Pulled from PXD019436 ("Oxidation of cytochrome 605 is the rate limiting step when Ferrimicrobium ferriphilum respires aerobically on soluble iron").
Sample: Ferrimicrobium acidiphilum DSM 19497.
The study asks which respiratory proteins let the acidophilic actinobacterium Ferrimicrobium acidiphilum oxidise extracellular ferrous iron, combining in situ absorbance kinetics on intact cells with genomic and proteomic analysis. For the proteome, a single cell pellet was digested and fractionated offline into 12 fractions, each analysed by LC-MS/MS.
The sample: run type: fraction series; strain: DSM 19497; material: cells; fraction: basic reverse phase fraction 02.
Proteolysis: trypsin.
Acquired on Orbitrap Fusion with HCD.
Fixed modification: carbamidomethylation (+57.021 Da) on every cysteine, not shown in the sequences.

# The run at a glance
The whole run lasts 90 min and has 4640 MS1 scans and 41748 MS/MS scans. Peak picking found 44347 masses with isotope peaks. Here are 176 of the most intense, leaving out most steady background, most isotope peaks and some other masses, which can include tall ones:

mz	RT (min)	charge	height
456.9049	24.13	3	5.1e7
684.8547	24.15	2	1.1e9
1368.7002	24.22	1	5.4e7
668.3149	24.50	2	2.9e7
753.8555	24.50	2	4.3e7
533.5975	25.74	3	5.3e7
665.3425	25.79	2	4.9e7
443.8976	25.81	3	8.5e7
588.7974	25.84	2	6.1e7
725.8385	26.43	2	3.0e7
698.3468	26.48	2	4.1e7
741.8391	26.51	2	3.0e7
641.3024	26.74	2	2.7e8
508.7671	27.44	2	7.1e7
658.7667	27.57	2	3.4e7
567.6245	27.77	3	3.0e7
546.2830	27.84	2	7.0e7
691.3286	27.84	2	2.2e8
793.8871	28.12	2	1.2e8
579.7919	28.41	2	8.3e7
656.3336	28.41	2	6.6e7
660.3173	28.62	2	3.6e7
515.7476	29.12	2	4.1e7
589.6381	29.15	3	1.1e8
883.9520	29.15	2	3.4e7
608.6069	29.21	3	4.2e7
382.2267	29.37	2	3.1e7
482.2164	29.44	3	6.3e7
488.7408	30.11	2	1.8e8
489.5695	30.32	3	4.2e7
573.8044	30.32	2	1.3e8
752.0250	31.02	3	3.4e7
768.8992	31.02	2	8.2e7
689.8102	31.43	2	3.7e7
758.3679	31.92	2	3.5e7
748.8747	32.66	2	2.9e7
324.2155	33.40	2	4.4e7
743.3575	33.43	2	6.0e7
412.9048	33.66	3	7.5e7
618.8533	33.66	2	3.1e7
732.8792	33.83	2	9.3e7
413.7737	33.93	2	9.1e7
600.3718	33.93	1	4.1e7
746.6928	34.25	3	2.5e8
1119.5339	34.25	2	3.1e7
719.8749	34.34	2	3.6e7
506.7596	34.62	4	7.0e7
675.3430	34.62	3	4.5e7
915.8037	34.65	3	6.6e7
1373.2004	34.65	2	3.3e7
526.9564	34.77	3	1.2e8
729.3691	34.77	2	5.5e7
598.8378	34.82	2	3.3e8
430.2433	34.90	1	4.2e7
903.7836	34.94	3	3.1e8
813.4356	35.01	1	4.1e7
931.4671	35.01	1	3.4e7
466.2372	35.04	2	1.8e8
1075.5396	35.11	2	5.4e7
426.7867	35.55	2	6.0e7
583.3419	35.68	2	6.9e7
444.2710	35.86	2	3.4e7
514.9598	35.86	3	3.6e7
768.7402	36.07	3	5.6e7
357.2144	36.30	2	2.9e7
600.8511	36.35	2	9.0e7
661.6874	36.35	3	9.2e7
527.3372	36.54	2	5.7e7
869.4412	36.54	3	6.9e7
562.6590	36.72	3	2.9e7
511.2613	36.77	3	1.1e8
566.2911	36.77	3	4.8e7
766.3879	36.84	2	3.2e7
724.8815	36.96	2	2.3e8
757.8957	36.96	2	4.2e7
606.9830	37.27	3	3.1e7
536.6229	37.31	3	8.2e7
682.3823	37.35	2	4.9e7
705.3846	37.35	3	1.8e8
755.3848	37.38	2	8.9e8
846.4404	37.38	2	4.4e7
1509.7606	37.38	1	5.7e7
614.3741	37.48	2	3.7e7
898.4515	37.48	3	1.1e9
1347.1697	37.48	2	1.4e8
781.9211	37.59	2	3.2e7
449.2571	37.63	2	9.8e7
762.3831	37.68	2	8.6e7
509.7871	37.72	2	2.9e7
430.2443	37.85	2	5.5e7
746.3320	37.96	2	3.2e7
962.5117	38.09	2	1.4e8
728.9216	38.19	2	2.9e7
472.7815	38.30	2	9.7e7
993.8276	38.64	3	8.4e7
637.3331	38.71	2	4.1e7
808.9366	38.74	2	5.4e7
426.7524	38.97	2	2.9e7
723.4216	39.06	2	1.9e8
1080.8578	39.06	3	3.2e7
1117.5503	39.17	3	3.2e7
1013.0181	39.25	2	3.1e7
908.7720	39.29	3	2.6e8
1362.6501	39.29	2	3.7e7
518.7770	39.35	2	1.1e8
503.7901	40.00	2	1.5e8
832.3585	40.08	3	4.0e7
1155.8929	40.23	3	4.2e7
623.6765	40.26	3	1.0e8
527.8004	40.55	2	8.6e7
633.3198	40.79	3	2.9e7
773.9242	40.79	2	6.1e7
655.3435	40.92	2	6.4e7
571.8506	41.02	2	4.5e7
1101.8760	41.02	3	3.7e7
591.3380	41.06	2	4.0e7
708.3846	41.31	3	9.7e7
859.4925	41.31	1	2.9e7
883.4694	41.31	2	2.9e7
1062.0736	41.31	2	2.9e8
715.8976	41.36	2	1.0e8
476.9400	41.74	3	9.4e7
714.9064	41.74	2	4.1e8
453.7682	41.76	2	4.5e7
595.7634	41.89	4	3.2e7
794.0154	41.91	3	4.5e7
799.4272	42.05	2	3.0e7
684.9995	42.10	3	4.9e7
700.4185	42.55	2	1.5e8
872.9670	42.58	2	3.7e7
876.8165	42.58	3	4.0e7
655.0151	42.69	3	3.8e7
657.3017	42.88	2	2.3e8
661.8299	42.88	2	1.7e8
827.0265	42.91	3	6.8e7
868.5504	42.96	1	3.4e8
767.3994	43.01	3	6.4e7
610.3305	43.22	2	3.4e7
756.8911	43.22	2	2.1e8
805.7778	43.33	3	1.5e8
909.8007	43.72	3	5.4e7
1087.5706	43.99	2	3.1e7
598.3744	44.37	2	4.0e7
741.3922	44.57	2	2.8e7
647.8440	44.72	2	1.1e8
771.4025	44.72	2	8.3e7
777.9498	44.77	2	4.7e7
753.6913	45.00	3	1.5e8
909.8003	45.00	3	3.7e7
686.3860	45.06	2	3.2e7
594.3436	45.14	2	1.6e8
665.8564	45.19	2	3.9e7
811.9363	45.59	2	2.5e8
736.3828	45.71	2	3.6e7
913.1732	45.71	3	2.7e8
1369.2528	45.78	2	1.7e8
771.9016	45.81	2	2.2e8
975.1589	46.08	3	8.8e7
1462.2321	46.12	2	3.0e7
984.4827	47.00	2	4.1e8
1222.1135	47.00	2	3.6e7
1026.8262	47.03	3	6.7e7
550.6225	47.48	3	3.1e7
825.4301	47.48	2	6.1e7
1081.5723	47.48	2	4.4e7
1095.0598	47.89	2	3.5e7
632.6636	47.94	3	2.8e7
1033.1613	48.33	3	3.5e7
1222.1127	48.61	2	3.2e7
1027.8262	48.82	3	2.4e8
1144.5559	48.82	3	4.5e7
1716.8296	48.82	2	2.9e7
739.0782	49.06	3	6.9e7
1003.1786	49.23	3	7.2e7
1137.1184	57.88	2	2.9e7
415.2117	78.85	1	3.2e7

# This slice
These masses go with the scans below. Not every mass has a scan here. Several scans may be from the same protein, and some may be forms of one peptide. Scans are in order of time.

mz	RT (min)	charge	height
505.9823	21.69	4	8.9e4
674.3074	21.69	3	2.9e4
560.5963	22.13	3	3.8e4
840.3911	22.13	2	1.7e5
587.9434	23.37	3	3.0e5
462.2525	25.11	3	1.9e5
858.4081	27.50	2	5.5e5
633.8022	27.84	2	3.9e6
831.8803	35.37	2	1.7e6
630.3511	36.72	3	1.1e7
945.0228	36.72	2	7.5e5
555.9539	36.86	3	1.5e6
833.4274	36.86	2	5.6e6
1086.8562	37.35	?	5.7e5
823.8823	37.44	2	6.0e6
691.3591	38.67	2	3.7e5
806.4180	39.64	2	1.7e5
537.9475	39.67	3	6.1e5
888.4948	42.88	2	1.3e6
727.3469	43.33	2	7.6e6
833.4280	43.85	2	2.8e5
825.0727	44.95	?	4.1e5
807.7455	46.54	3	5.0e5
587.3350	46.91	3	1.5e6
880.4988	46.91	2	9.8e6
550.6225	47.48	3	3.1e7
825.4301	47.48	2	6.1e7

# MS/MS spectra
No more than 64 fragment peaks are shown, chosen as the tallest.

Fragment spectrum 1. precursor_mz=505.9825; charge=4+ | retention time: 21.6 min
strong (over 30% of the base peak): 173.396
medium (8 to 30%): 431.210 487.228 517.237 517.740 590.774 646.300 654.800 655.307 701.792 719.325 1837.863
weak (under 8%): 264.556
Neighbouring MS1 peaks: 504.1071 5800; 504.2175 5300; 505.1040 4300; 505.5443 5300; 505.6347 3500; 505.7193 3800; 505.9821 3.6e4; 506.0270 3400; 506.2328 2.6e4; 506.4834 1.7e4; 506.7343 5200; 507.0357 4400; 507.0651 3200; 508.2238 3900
Marked peaks:
y8(2+) 431.210
y10(2+) +GD 517.237
y11(2+) +F 590.774
y12(2+) +Q 654.800
y13(2+) +E 719.325
b5 487.228
y10(2+) 13C 517.740
y12(2+) 13C 655.307
Candidate: ARSDGPEQFGDSGSSDRPR (confidence 0.90)

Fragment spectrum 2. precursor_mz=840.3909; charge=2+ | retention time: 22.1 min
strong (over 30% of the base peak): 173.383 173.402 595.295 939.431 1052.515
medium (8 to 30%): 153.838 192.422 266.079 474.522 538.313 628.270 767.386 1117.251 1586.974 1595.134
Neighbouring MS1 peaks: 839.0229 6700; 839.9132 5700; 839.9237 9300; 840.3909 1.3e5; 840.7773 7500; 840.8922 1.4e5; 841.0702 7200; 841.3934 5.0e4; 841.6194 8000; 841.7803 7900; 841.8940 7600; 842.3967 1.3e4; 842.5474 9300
Marked peaks:
y5 595.295
y7 +TA 767.386
y9 +GD 939.431
y10 +I 1052.515
b5 628.270
Candidate: [Acetyl]-TQNNQIGDTAPHGER (confidence 0.90)

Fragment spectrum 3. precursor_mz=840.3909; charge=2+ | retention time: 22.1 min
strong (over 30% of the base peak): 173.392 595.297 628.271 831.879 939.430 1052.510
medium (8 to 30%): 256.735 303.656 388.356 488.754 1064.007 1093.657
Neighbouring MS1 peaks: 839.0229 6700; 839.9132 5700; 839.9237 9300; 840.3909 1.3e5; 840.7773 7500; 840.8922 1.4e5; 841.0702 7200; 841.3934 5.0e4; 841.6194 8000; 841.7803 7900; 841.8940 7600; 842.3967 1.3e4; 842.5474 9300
Same precursor as scan 2 and at about the same time. Shared peaks include scan 2's b5, y5, y9 and y10.
Marked peaks:
y5 595.297
y9 939.430
y10 +I 1052.510
b5 628.271
precursor-NH3(2+) 831.879
Candidate: [Acetyl]-TQNNQIGDTAPHGER (confidence 0.60)

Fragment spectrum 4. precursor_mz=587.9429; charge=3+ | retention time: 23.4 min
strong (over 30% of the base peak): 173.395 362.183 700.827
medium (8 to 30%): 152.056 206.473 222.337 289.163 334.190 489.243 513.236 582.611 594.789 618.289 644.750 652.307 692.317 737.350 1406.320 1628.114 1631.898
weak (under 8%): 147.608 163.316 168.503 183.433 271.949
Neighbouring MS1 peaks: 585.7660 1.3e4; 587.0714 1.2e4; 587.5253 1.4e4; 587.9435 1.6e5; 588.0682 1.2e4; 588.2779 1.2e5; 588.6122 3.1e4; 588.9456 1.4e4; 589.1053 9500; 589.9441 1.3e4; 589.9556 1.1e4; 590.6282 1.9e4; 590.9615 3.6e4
Marked peaks:
y2 +NR 289.163
y4 +AE 489.243
y5 +E 618.289
y11(2+) 594.789
y12(2+) +D 652.307
y13(2+) +P 700.827
y14(3+) +H 513.236
b3 +[Gln->pyro-Glu]-QLH 362.183
y13-NH3(2+) 692.317
a3 334.190
Candidate: [Gln->pyro-Glu]-QLHPDVNGGDKEAENR (confidence 0.90)

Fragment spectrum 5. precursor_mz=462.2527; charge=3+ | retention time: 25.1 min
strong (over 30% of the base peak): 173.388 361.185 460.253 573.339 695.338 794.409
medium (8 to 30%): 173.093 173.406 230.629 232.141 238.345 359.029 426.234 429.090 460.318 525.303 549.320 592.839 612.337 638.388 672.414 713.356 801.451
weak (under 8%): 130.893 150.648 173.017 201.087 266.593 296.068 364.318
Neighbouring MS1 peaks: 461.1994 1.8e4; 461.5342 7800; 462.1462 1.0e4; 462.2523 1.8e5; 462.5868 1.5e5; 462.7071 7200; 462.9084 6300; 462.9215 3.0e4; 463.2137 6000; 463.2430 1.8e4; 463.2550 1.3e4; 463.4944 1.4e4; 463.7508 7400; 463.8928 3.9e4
Marked peaks:
y2 +GR 232.141
y3 +E 361.185
y4 +V 460.253
y4(2+) 230.629
y5 +I 573.339
y6 +V 672.414
y7 +E 801.451
y10(2+) +PAK 549.320
y11(2+) +S 592.839
b2 +EA 201.087
b7 713.356
b7-H2O 695.338
b8-H2O 794.409
a2 173.093
int PAKE 426.234
int PAKEV 525.303
int PAKEVI 638.388
Candidate: EASPAKEVIVEGR (confidence 0.99)

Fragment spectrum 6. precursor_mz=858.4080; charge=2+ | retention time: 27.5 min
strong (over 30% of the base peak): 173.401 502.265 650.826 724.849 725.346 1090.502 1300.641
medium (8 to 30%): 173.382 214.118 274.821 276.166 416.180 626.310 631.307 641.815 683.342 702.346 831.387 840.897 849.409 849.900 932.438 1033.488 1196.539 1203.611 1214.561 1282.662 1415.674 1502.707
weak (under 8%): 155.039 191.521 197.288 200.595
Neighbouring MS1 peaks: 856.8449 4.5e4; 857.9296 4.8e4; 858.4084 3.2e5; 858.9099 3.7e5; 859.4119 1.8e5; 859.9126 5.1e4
Marked peaks:
y2 +TR 276.166
y4 +PE 502.265
y5 +E 631.307
y6 +A 702.346
y7 +E 831.387
y8 +T 932.438
y9 +T 1033.488
y10 +G 1090.502
y12 +PL 1300.641
y12(2+) 650.826
y13 +D 1415.674
y14 +S 1502.707
b2 +VN 214.118
b4 +SD 416.180
b7 +PLG 683.342
b12 1214.561
y12-H2O(2+) 641.815
b12-H2O 1196.539
precursor-H2O(2+) 849.409
precursor-NH3(2+) 849.900
Candidate: VNSDPLGTTEAEPETR (confidence 0.99)

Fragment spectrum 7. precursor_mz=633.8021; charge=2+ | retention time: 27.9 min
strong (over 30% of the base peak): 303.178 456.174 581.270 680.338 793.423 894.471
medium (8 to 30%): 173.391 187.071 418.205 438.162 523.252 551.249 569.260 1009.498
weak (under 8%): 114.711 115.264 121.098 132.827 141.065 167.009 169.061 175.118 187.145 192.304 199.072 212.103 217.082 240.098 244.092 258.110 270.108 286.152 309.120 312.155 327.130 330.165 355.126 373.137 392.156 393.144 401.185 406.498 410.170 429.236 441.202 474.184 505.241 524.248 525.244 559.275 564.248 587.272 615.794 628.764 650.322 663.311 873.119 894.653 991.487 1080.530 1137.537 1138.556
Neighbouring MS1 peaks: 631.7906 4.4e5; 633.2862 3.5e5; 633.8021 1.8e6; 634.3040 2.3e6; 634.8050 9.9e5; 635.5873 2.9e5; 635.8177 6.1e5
Marked peaks:
y1 +R 175.118
y2 +Q 303.178
y3 +D 418.205
y4 +Y 581.270
y5 +V 680.338
y6 +L 793.423
y7 +T 894.471
y8 +D 1009.498
y9 +A 1080.530
b2 +Q[Deamidated]G 187.071
b3 +A 258.110
b4 +D 373.137
b5 +T 474.184
b6 +L 587.272
y2-NH3 286.152
y4-NH3 564.248
y5-NH3 663.311
y8-H2O 991.487
b2-H2O 169.061
b3-H2O 240.098
b4-H2O 355.126
b5-H2O 456.174
b6-H2O 569.260
a6 559.275
int DT-H2O 199.072
int DT 217.082
int DQ 244.092
int DTL-H2O 312.155
int DTL 330.165
int DTLV 429.236
Candidate: Q[Deamidated]GADTLVYDQR (confidence 0.99)

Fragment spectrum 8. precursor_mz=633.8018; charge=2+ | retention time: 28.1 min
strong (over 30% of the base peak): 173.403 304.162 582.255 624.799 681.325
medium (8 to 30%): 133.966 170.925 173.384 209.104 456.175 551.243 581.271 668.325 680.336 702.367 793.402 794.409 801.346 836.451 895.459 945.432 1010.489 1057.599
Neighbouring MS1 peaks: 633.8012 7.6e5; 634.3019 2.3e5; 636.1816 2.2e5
Marked peaks:
y2 +Q[Deamidated]R 304.162
y4 +YD 582.255
y5 +V 681.325
y6 +L 794.409
y7 +T 895.459
y8 +D 1010.489
b5-NH3 456.175
b7-NH3 668.325
b9-H2O 945.432
precursor-H2O(2+) 624.799
Candidate: QGADTLVYDQ[Deamidated]R (confidence 0.99)

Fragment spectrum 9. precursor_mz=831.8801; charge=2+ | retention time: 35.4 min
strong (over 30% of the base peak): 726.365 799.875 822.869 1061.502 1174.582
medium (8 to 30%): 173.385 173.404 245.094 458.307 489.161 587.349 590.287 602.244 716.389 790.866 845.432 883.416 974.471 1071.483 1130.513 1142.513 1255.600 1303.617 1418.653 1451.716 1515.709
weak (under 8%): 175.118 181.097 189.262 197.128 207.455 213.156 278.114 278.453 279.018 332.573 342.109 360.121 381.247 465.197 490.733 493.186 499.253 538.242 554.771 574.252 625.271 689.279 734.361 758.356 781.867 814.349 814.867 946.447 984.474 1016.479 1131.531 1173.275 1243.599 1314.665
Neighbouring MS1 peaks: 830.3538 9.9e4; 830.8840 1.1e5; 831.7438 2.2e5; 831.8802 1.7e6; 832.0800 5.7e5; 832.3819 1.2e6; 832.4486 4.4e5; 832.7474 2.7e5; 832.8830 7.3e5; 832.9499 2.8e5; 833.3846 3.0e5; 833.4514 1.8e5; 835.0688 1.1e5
Marked peaks:
y1 +R 175.118
y4 +GLL 458.307
y5 +E 587.349
y6 +E 716.389
y7 +E 845.432
y8 +E 974.471
y9 +S 1061.502
y10 +L 1174.582
y11 +E 1303.617
y12 +D 1418.653
y13 +P 1515.709
y13(2+) 758.356
b2 +M[Oxidation]P 245.094
b3 +D 360.121
b4 +E 489.161
b5 +L 602.244
b6 +S 689.279
b2-CH4SO 181.097
b3-H2O 342.109
a5 574.252
precursor-CH4SO(2+) 799.875
precursor-H2O(2+) 822.869
Candidate: M[Oxidation]PDELSEEEEGLLR (confidence 0.99)

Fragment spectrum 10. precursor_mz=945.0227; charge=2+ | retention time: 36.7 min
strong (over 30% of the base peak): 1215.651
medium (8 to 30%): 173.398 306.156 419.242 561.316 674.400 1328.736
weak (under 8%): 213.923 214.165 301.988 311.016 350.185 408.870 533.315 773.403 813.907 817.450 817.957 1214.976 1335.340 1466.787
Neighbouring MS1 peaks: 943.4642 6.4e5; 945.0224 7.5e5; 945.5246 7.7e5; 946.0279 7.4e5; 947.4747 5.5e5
Marked peaks:
y12 1215.651
y13 +I 1328.736
y16(2+) +PAH 817.450
b6 561.316
b7 +I 674.400
int PAH 306.156
int LPAH 419.242
y16(2+) 13C 817.957
Candidate: AALPAHIPVFVGTGQPSAR (confidence 0.60)

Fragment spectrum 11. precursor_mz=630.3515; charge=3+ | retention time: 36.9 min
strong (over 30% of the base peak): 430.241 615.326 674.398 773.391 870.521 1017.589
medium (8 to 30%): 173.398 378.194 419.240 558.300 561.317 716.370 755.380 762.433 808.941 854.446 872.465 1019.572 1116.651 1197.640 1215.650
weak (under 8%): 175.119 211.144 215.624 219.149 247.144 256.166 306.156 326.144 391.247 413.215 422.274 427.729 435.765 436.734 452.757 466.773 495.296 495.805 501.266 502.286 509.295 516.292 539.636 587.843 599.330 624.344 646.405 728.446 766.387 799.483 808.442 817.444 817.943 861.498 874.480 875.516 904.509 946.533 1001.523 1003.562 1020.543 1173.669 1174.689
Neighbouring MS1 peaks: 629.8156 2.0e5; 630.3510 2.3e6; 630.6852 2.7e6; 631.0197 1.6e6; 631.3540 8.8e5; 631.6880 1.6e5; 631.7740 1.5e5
Marked peaks:
y1 +R 175.119
y4 +PSA 430.241
y4(2+) 215.624
y5 +Q 558.300
y6 +G 615.326
y7 +T 716.370
y8 +G 773.391
y9 +V 872.465
y9(2+) 436.734
y12 +PVF 1215.650
y16(2+) 817.444
b3 +AAL 256.166
b6 +PAH 561.317
b7 +I 674.398
b9 +PV 870.521
b9(2+) 435.765
b10 +F 1017.589
b10(2+) 509.295
b11 +V 1116.651
b12 +G 1173.669
y4-NH3 413.215
y8-H2O 755.380
y8-H2O(2+) 378.194
y9-H2O 854.446
y9-H2O(2+) 427.729
y10-H2O 1001.523
y10-H2O(2+) 501.266
y12-H2O 1197.640
y16-H2O(2+) 808.442
a7 646.405
precursor-H2O(3+) 624.344
int LP 211.144
int VF-CO 219.149
int VF 247.144
int PAH 306.156
int LPAH 419.240
int PAHIP 516.292
y16-H2O(2+) 13C 808.941
Candidate: AALPAHIPVFVGTGQPSAR (confidence 0.99)

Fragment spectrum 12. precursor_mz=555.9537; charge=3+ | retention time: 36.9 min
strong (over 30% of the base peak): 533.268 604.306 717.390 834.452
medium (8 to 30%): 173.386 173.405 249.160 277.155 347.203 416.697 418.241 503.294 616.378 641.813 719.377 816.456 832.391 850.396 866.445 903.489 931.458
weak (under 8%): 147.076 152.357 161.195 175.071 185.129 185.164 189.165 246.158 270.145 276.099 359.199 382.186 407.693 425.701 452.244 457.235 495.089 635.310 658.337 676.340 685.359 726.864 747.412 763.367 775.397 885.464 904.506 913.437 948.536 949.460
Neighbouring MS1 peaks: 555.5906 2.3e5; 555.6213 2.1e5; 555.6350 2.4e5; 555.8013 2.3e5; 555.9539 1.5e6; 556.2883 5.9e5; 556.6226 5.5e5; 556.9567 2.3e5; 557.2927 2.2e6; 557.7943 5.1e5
Marked peaks:
y2 +AR 246.158
y3 +T 347.203
y4 +A 418.241
y5 +D 533.268
y6 +A 604.306
y7 +I 717.390
y7(2+) 359.199
y8 +V 816.456
y9 +S 903.489
y9(2+) 452.244
b2 +SS 175.071
b6 635.310
b7 +Q 763.367
b8 +S 850.396
b9 +V 949.460
b3-H2O 270.145
b8-H2O 832.391
b9-CH4SO 885.464
b9-H2O 931.458
a2 147.076
int IA 185.129
int M[Oxidation]Q 276.099
Candidate: SSLSLM[Oxidation]QSVIADATAR (confidence 0.99)

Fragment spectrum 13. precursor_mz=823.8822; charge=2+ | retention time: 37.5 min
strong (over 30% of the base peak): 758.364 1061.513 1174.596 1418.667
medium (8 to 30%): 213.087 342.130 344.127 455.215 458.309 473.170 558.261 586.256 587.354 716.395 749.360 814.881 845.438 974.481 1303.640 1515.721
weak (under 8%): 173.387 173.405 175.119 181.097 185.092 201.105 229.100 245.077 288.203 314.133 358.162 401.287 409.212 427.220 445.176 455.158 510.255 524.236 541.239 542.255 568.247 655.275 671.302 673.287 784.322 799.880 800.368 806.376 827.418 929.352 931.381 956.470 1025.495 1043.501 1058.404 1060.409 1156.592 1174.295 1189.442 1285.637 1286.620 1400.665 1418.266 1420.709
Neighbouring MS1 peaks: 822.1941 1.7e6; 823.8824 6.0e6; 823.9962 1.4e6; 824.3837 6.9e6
Compared with scan 9, the neutral mass is about 16.00 Da lighter. Shared peaks include that scan's y7, y8, y9, y10, y11, y12, y13 and y13(2+). Moved by the same mass: that scan's b2 to 229.100, b3 to 344.127, b4 to 473.170, b5 to 586.256, b6 to 673.287.
Marked peaks:
y1 +R 175.119
y2 +L 288.203
y3 +L 401.287
y4 +G 458.309
y5 +E 587.354
y6 +E 716.395
y7 +E 845.438
y8 +E 974.481
y9 +S 1061.513
y10 +L 1174.596
y11 +E 1303.640
y12 +D 1418.667
y13 +P 1515.721
y13(2+) 758.364
b2 +MP 229.100
b3 +D 344.127
b4 +E 473.170
b5 +L 586.256
b6 +S 673.287
b8 +EE 931.381
b9 +E 1060.409
y8-H2O 956.470
y9-H2O 1043.501
y10-H2O 1156.592
y11-H2O 1285.637
y11-NH3 1286.620
y12-H2O 1400.665
y13-H2O(2+) 749.360
b4-H2O 455.158
b5-H2O 568.247
b6-H2O 655.275
b7-H2O 784.322
a2 201.105
a4 445.176
a5 558.261
precursor-H2O(2+) 814.881
int PD-CO 185.092
int PD 213.087
int DE 245.077
int PDE 342.130
int DEL 358.162
int PDEL 455.215
Candidate: MPDELSEEEEGLLR (confidence 0.99)

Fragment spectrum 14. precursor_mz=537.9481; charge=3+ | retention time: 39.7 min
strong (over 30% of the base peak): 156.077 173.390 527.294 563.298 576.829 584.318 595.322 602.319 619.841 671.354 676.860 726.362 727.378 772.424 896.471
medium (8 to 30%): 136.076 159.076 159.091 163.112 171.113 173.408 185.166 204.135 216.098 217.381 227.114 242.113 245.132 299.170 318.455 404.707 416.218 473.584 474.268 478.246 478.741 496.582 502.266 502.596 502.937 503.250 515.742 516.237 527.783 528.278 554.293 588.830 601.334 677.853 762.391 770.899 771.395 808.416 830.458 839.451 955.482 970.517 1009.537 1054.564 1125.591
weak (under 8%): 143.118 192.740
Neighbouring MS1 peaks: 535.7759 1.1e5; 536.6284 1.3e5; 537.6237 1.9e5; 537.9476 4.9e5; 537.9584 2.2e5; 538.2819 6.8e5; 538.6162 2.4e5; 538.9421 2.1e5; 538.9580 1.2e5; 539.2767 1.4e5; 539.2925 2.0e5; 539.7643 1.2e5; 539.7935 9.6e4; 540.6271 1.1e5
Marked peaks:
y1 +H 156.077
y2 +A 227.114
y5 +PFL 584.318
y6 +S 671.354
y7 +H 808.416
y7(2+) 404.707
y8 +F 955.482
y8(2+) 478.246
y9 +V 1054.564
y9(2+) 527.783
y11(2+) +LA 619.841
y12(2+) +N 676.860
y13(2+) +T 727.378
y14(2+) +S 770.899
b2 +AS 159.076
b11 1125.591
b11(2+) 563.298
y14-NH3(2+) 762.391
b3-H2O 242.113
b11-H2O(2+) 554.293
int NLA 299.170
int STNL 416.218
y14(2+) 13C 771.395
Candidate: ASTNLAVFHSPFLAH (confidence 0.99)

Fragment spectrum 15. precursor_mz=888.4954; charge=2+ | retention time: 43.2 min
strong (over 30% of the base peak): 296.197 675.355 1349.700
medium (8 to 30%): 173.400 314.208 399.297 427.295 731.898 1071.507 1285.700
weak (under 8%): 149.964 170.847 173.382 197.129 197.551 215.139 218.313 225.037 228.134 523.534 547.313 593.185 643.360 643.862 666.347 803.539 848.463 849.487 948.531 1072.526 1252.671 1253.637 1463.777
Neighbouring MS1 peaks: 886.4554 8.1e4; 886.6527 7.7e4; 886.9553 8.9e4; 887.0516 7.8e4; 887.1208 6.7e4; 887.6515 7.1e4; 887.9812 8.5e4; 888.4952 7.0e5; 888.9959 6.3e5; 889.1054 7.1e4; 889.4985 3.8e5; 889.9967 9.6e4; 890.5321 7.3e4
Marked peaks:
y5 547.313
y13 1349.700
y13(2+) 675.355
y14(2+) +L 731.898
b2 +LT 215.139
b3 +V 314.208
b4 +L 427.295
y13-CH4SO 1285.700
y13-CH4SO(2+) 643.360
y13-H2O(2+) 666.347
b2-H2O 197.129
b3-H2O 296.197
a4 399.297
y13-CH4SO(2+) 13C 643.862
Candidate: LTVLPGM[Oxidation]TVSTIASELK (confidence 0.90)

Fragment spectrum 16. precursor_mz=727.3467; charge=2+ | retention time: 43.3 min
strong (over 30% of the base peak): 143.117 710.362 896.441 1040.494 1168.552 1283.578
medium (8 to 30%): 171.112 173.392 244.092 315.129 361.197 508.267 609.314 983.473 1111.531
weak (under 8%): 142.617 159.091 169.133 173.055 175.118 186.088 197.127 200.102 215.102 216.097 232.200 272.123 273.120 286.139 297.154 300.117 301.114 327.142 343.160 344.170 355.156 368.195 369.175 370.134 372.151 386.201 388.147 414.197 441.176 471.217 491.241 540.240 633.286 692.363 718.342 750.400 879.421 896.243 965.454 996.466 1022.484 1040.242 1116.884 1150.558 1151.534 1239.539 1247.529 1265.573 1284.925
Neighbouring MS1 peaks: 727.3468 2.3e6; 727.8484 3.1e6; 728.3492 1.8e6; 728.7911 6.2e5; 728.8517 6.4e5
Marked peaks:
y1 +R 175.118
y2 +W 361.197
y3 +F 508.267
y4 +T 609.314
y5 +T 710.362
y6 +W 896.441
y7 +S 983.473
y8 +G 1040.494
y9 +A 1111.531
y10 +G 1168.552
y11 +D 1283.578
b2 +AV 171.112
b3 +D 286.139
b4 +G 343.160
b5 +A 414.197
b6 +G 471.217
y2-NH3 344.170
y3-NH3 491.241
y6-NH3 879.421
y7-H2O 965.454
y8-H2O 1022.484
y10-NH3 1151.534
y11-H2O 1265.573
y11-H2O(2+) 633.286
b7-H2O 540.240
a2 143.117
a5 386.201
precursor-H2O(2+) 718.342
int DG 173.055
int GAG 186.088
int VD 215.102
int AGS 216.097
int DGA 244.092
int VDG 272.123
int GAGS 273.120
int DGAG 301.114
Imm-W 159.091
Candidate: AVDGAGSWTTFWR (confidence 0.99)

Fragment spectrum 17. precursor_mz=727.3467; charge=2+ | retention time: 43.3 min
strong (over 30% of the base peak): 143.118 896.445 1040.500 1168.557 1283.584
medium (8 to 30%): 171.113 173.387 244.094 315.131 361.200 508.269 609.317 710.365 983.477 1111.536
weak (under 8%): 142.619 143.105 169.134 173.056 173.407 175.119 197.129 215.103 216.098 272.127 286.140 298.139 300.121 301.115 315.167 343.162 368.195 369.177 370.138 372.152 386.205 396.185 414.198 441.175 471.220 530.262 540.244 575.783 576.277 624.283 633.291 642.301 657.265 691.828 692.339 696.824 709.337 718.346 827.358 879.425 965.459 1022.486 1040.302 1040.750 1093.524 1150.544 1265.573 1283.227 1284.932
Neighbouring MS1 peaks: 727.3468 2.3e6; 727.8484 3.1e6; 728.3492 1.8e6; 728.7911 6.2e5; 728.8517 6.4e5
The same precursor as scan 16 and at about the same time. Recurring here: that scan's y4, y5, y6, y7, y8, y9, y10 and y11.
Marked peaks:
y1 +R 175.119
y2 +W 361.200
y3 +F 508.269
y4 +T 609.317
y5 +T 710.365
y6 +W 896.445
y7 +S 983.477
y8 +G 1040.500
y9 +A 1111.536
y10 +G 1168.557
y11 +D 1283.584
y11(2+) 642.301
y12(2+) +V 691.828
b2 +AV 171.113
b3 +D 286.140
b4 +G 343.162
b5 +A 414.198
b6 +G 471.220
y6-NH3 879.425
y7-H2O 965.459
y8-H2O 1022.486
y9-H2O 1093.524
y10-H2O 1150.544
y11-H2O 1265.573
y11-H2O(2+) 633.291
b5-H2O 396.185
b7-H2O 540.244
a2 143.118
a4 315.167
a5 386.205
precursor-H2O(2+) 718.346
int DG 173.056
int VD 215.103
int AGS 216.098
int DGA 244.094
int VDG 272.127
int DGAG 301.115
Candidate: AVDGAGSWTTFWR (confidence 0.99)

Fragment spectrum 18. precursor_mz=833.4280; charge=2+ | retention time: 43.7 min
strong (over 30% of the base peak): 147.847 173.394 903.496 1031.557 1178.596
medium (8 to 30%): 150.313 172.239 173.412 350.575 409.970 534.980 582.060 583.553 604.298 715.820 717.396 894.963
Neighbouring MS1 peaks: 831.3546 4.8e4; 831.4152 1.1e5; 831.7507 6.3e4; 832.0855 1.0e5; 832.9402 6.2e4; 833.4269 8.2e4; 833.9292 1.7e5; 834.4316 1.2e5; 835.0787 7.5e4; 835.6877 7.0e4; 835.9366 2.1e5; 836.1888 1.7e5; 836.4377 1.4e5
Marked peaks:
y7 717.396
y9 +SV 903.496
y10 +Q 1031.557
y11 +M[Oxidation] 1178.596
Candidate: SSLSLM[Oxidation]QSVIADATAR (confidence 0.90)

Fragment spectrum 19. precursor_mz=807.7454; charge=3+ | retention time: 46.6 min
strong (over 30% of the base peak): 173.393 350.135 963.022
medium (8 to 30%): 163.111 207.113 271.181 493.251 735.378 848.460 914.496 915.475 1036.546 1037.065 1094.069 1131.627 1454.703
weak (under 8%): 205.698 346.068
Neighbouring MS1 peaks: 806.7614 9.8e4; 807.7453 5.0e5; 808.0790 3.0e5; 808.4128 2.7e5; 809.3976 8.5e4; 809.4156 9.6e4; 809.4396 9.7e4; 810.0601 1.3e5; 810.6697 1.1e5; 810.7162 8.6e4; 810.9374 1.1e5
Marked peaks:
y5 493.251
y7 +EL 735.378
y8 +I 848.460
y19(2+) 914.496
y20(2+) +P 963.022
y21(2+) +F 1036.546
y22(2+) +D 1094.069
b3 +AYD 350.135
a2 207.113
Candidate: AYDFPSASAVGHSVALIELGGGFR (confidence 0.90)

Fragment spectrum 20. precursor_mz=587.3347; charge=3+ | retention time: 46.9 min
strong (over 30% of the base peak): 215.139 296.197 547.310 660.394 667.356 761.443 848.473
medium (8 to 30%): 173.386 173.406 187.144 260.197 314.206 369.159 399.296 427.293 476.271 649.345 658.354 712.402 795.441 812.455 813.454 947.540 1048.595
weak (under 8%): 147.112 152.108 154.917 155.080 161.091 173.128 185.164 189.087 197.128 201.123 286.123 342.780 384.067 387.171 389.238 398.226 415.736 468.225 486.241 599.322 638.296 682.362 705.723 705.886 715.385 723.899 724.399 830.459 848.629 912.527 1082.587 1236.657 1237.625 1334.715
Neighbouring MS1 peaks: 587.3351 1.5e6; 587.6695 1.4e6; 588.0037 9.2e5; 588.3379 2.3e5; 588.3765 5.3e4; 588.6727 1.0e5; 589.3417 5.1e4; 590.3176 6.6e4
Against scan 15, the neutral mass is about 15.99 Da lighter. Recurring here: that scan's b2, b3, b4 and y5. Moved by the same mass, divided by the ion's charge: scan 15's y13(2+) to 667.356, y14(2+) to 723.899.
Marked peaks:
y1 +K 147.112
y2 +L 260.197
y3 +E 389.238
y4 +S 476.271
y5 +A 547.310
y6 +I 660.394
y7 +T 761.443
y8 +S 848.473
y9 +V 947.540
y10 +T 1048.595
y12 +GM 1236.657
y13(2+) +P 667.356
y14(2+) +L 723.899
b2 +LT 215.139
b3 +V 314.206
b4 +L 427.293
b7 +PGM 712.402
b8 +T 813.454
b9 +V 912.527
y8-H2O 830.459
y8-H2O(2+) 415.736
y13-H2O(2+) 658.354
y14-NH3(2+) 715.385
b2-H2O 197.128
b3-H2O 296.197
b8-H2O 795.441
b11-H2O 1082.587
a2 187.144
a4 399.296
int PG 155.080
int ST-CO 161.091
int TV-CO 173.128
int ST 189.087
int TV 201.123
int PGM 286.123
int PGMT 387.171
int PGMTV 486.241
y14(2+) 13C 724.399
Candidate: LTVLPGMTVSTIASELK (confidence 0.99)

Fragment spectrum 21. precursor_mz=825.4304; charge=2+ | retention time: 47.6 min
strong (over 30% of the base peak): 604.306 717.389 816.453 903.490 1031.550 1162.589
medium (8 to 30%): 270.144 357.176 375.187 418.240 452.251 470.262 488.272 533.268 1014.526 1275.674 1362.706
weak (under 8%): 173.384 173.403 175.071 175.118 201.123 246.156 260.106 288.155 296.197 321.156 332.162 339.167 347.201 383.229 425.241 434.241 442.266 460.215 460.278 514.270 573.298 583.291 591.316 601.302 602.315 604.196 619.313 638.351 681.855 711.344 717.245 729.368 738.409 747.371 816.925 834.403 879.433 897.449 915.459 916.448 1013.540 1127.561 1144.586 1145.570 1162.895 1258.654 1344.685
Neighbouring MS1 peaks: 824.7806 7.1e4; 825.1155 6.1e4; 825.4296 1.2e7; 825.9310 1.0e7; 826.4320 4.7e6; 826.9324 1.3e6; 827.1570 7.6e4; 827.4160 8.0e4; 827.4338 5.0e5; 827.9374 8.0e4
Relative to scan 12, this peptide measures about 15.99 Da lighter. Shared peaks include scan 12's y3, y4, y5, y6, y7, y8, y9 and y9(2+). Shifted by that mass: scan 12's b6 to 619.313, b7 to 747.371, b8 to 834.403.
Marked peaks:
y1 +R 175.118
y2 +A 246.156
y3 +T 347.201
y4 +A 418.240
y5 +D 533.268
y6 +A 604.306
y7 +I 717.389
y8 +V 816.453
y9 +S 903.490
y9(2+) 452.251
y10 +Q 1031.550
y11 +M 1162.589
y12 +L 1275.674
y13 +S 1362.706
y13(2+) 681.855
b2 +SS 175.071
b3 +L 288.155
b4 +S 375.187
b5 +L 488.272
b6 +M 619.313
b7 +Q 747.371
b8 +S 834.403
y10-H2O 1013.540
y10-NH3 1014.526
y11-H2O 1144.586
y11-NH3 1145.570
y12-NH3 1258.654
y13-H2O 1344.685
b3-H2O 270.144
b4-H2O 357.176
b5-H2O 470.262
b6-H2O 601.302
b9-H2O 915.459
b9-NH3 916.448
a5 460.278
a6 591.316
precursor-NH3(2+) 816.925
int SL 201.123
int MQ 260.106
int SLM 332.162
Candidate: SSLSLMQSVIADATAR (confidence 0.99)

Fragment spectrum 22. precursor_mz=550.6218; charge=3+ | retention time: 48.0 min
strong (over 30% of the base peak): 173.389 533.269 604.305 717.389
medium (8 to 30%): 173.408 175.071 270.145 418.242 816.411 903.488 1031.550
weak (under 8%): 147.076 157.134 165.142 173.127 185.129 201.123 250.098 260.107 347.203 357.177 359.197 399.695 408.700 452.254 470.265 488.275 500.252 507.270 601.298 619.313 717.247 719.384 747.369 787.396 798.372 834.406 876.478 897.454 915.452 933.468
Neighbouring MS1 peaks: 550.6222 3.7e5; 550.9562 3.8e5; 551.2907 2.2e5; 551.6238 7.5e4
Same neutral mass as scan 21, in a different charge state and at about the same time. Shared peaks include scan 21's y3, y4, y5, y6, y7, y9, y9(2+) and y10.
Marked peaks:
y3 +TAR 347.203
y4 +A 418.242
y5 +D 533.269
y6 +A 604.305
y7 +I 717.389
y7(2+) 359.197
y9 +SV 903.488
y9(2+) 452.254
y10 +Q 1031.550
b2 +SS 175.071
b5 +LSL 488.275
b6 +M 619.313
b7 +Q 747.369
b8 +S 834.406
b9 +V 933.468
y10-H2O(2+) 507.270
b3-H2O 270.145
b4-H2O 357.177
b5-H2O 470.265
b6-H2O 601.298
b9-H2O 915.452
a2 147.076
int IA-CO 157.134
int SL-CO 173.127
int IA 185.129
int SL 201.123
int MQ 260.107
Candidate: SSLSLMQSVIADATAR (confidence 0.99)

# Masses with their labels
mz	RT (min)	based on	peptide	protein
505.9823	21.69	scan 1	ARSDGPEQFGDSGSSDRPR	Uncharacterized protein (A0A0D8FY12)
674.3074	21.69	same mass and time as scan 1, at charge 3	ARSDGPEQFGDSGSSDRPR	Uncharacterized protein (A0A0D8FY12)
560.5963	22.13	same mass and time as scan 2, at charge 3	[Acetyl]-TQNNQIGDTAPHGER	sugA
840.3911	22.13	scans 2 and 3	[Acetyl]-TQNNQIGDTAPHGER	sugA
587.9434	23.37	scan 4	[Gln->pyro-Glu]-QLHPDVNGGDKEAENR	dnaJ2
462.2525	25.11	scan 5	EASPAKEVIVEGR	Uncharacterized protein (A0A0D8FY12)
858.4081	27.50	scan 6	VNSDPLGTTEAEPETR	Uncharacterized protein (A0A0D8FY12)
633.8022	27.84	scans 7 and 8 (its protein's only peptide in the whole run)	Q[Deamidated]GADTLVYDQR	paaF1 (rests on one peptide)
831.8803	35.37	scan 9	M[Oxidation]PDELSEEEEGLLR	dnaJ2
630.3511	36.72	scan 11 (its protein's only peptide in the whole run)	AALPAHIPVFVGTGQPSAR	dapA2 (rests on one peptide)
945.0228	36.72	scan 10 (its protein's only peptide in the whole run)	AALPAHIPVFVGTGQPSAR (uncertain)	dapA2, if the peptide is right (rests on one peptide)
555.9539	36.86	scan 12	SSLSLM[Oxidation]QSVIADATAR	pcp4
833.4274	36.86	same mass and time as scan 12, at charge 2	SSLSLM[Oxidation]QSVIADATAR	pcp4
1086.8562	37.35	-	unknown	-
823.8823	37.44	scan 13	MPDELSEEEEGLLR	dnaJ2
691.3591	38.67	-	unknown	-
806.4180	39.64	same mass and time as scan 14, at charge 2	ASTNLAVFHSPFLAH	mltG
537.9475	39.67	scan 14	ASTNLAVFHSPFLAH	mltG
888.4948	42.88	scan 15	LTVLPGM[Oxidation]TVSTIASELK	mltG
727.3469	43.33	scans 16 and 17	AVDGAGSWTTFWR	sugA
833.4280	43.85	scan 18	SSLSLM[Oxidation]QSVIADATAR	pcp4
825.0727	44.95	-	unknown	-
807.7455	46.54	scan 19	AYDFPSASAVGHSVALIELGGGFR	pcp4
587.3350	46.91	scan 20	LTVLPGMTVSTIASELK	mltG
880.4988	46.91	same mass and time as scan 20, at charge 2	LTVLPGMTVSTIASELK	mltG
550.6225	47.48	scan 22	SSLSLMQSVIADATAR	pcp4
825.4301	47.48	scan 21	SSLSLMQSVIADATAR	pcp4

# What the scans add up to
- Scans 1, 5 and 6: 3 peptides of Uncharacterized protein (FEAC_02160, A0A0D8FY12). These scans cover residues 3-21, 87-102 and 248-260 of its 340 residues.
- Scans 2, 16 and 17: 2 peptides of Trehalose transport system permease protein SugA (sugA, A0A0D8FTE5). These scans cover residues 2-16 and 212-224 of its 313 residues. Scan 3 may belong here too.
- Scans 4, 9 and 13: 2 peptides of Chaperone protein DnaJ (dnaJ2, A0A0D8FSR9). These scans cover residues 29-44 and 333-346 of its 374 residues.
- Scans 12, 18, 19, 21 and 22: 2 peptides of Pseudomonalisin (pcp4, A0A0D8FTV2). These scans cover residues 140-163 and 263-278 of its 483 residues.
- Scans 14, 15 and 20: 2 peptides of Endolytic murein transglycosylase (mltG, A0A0D8FXI7). These scans cover residues 109-125 and 140-154 of its 334 residues.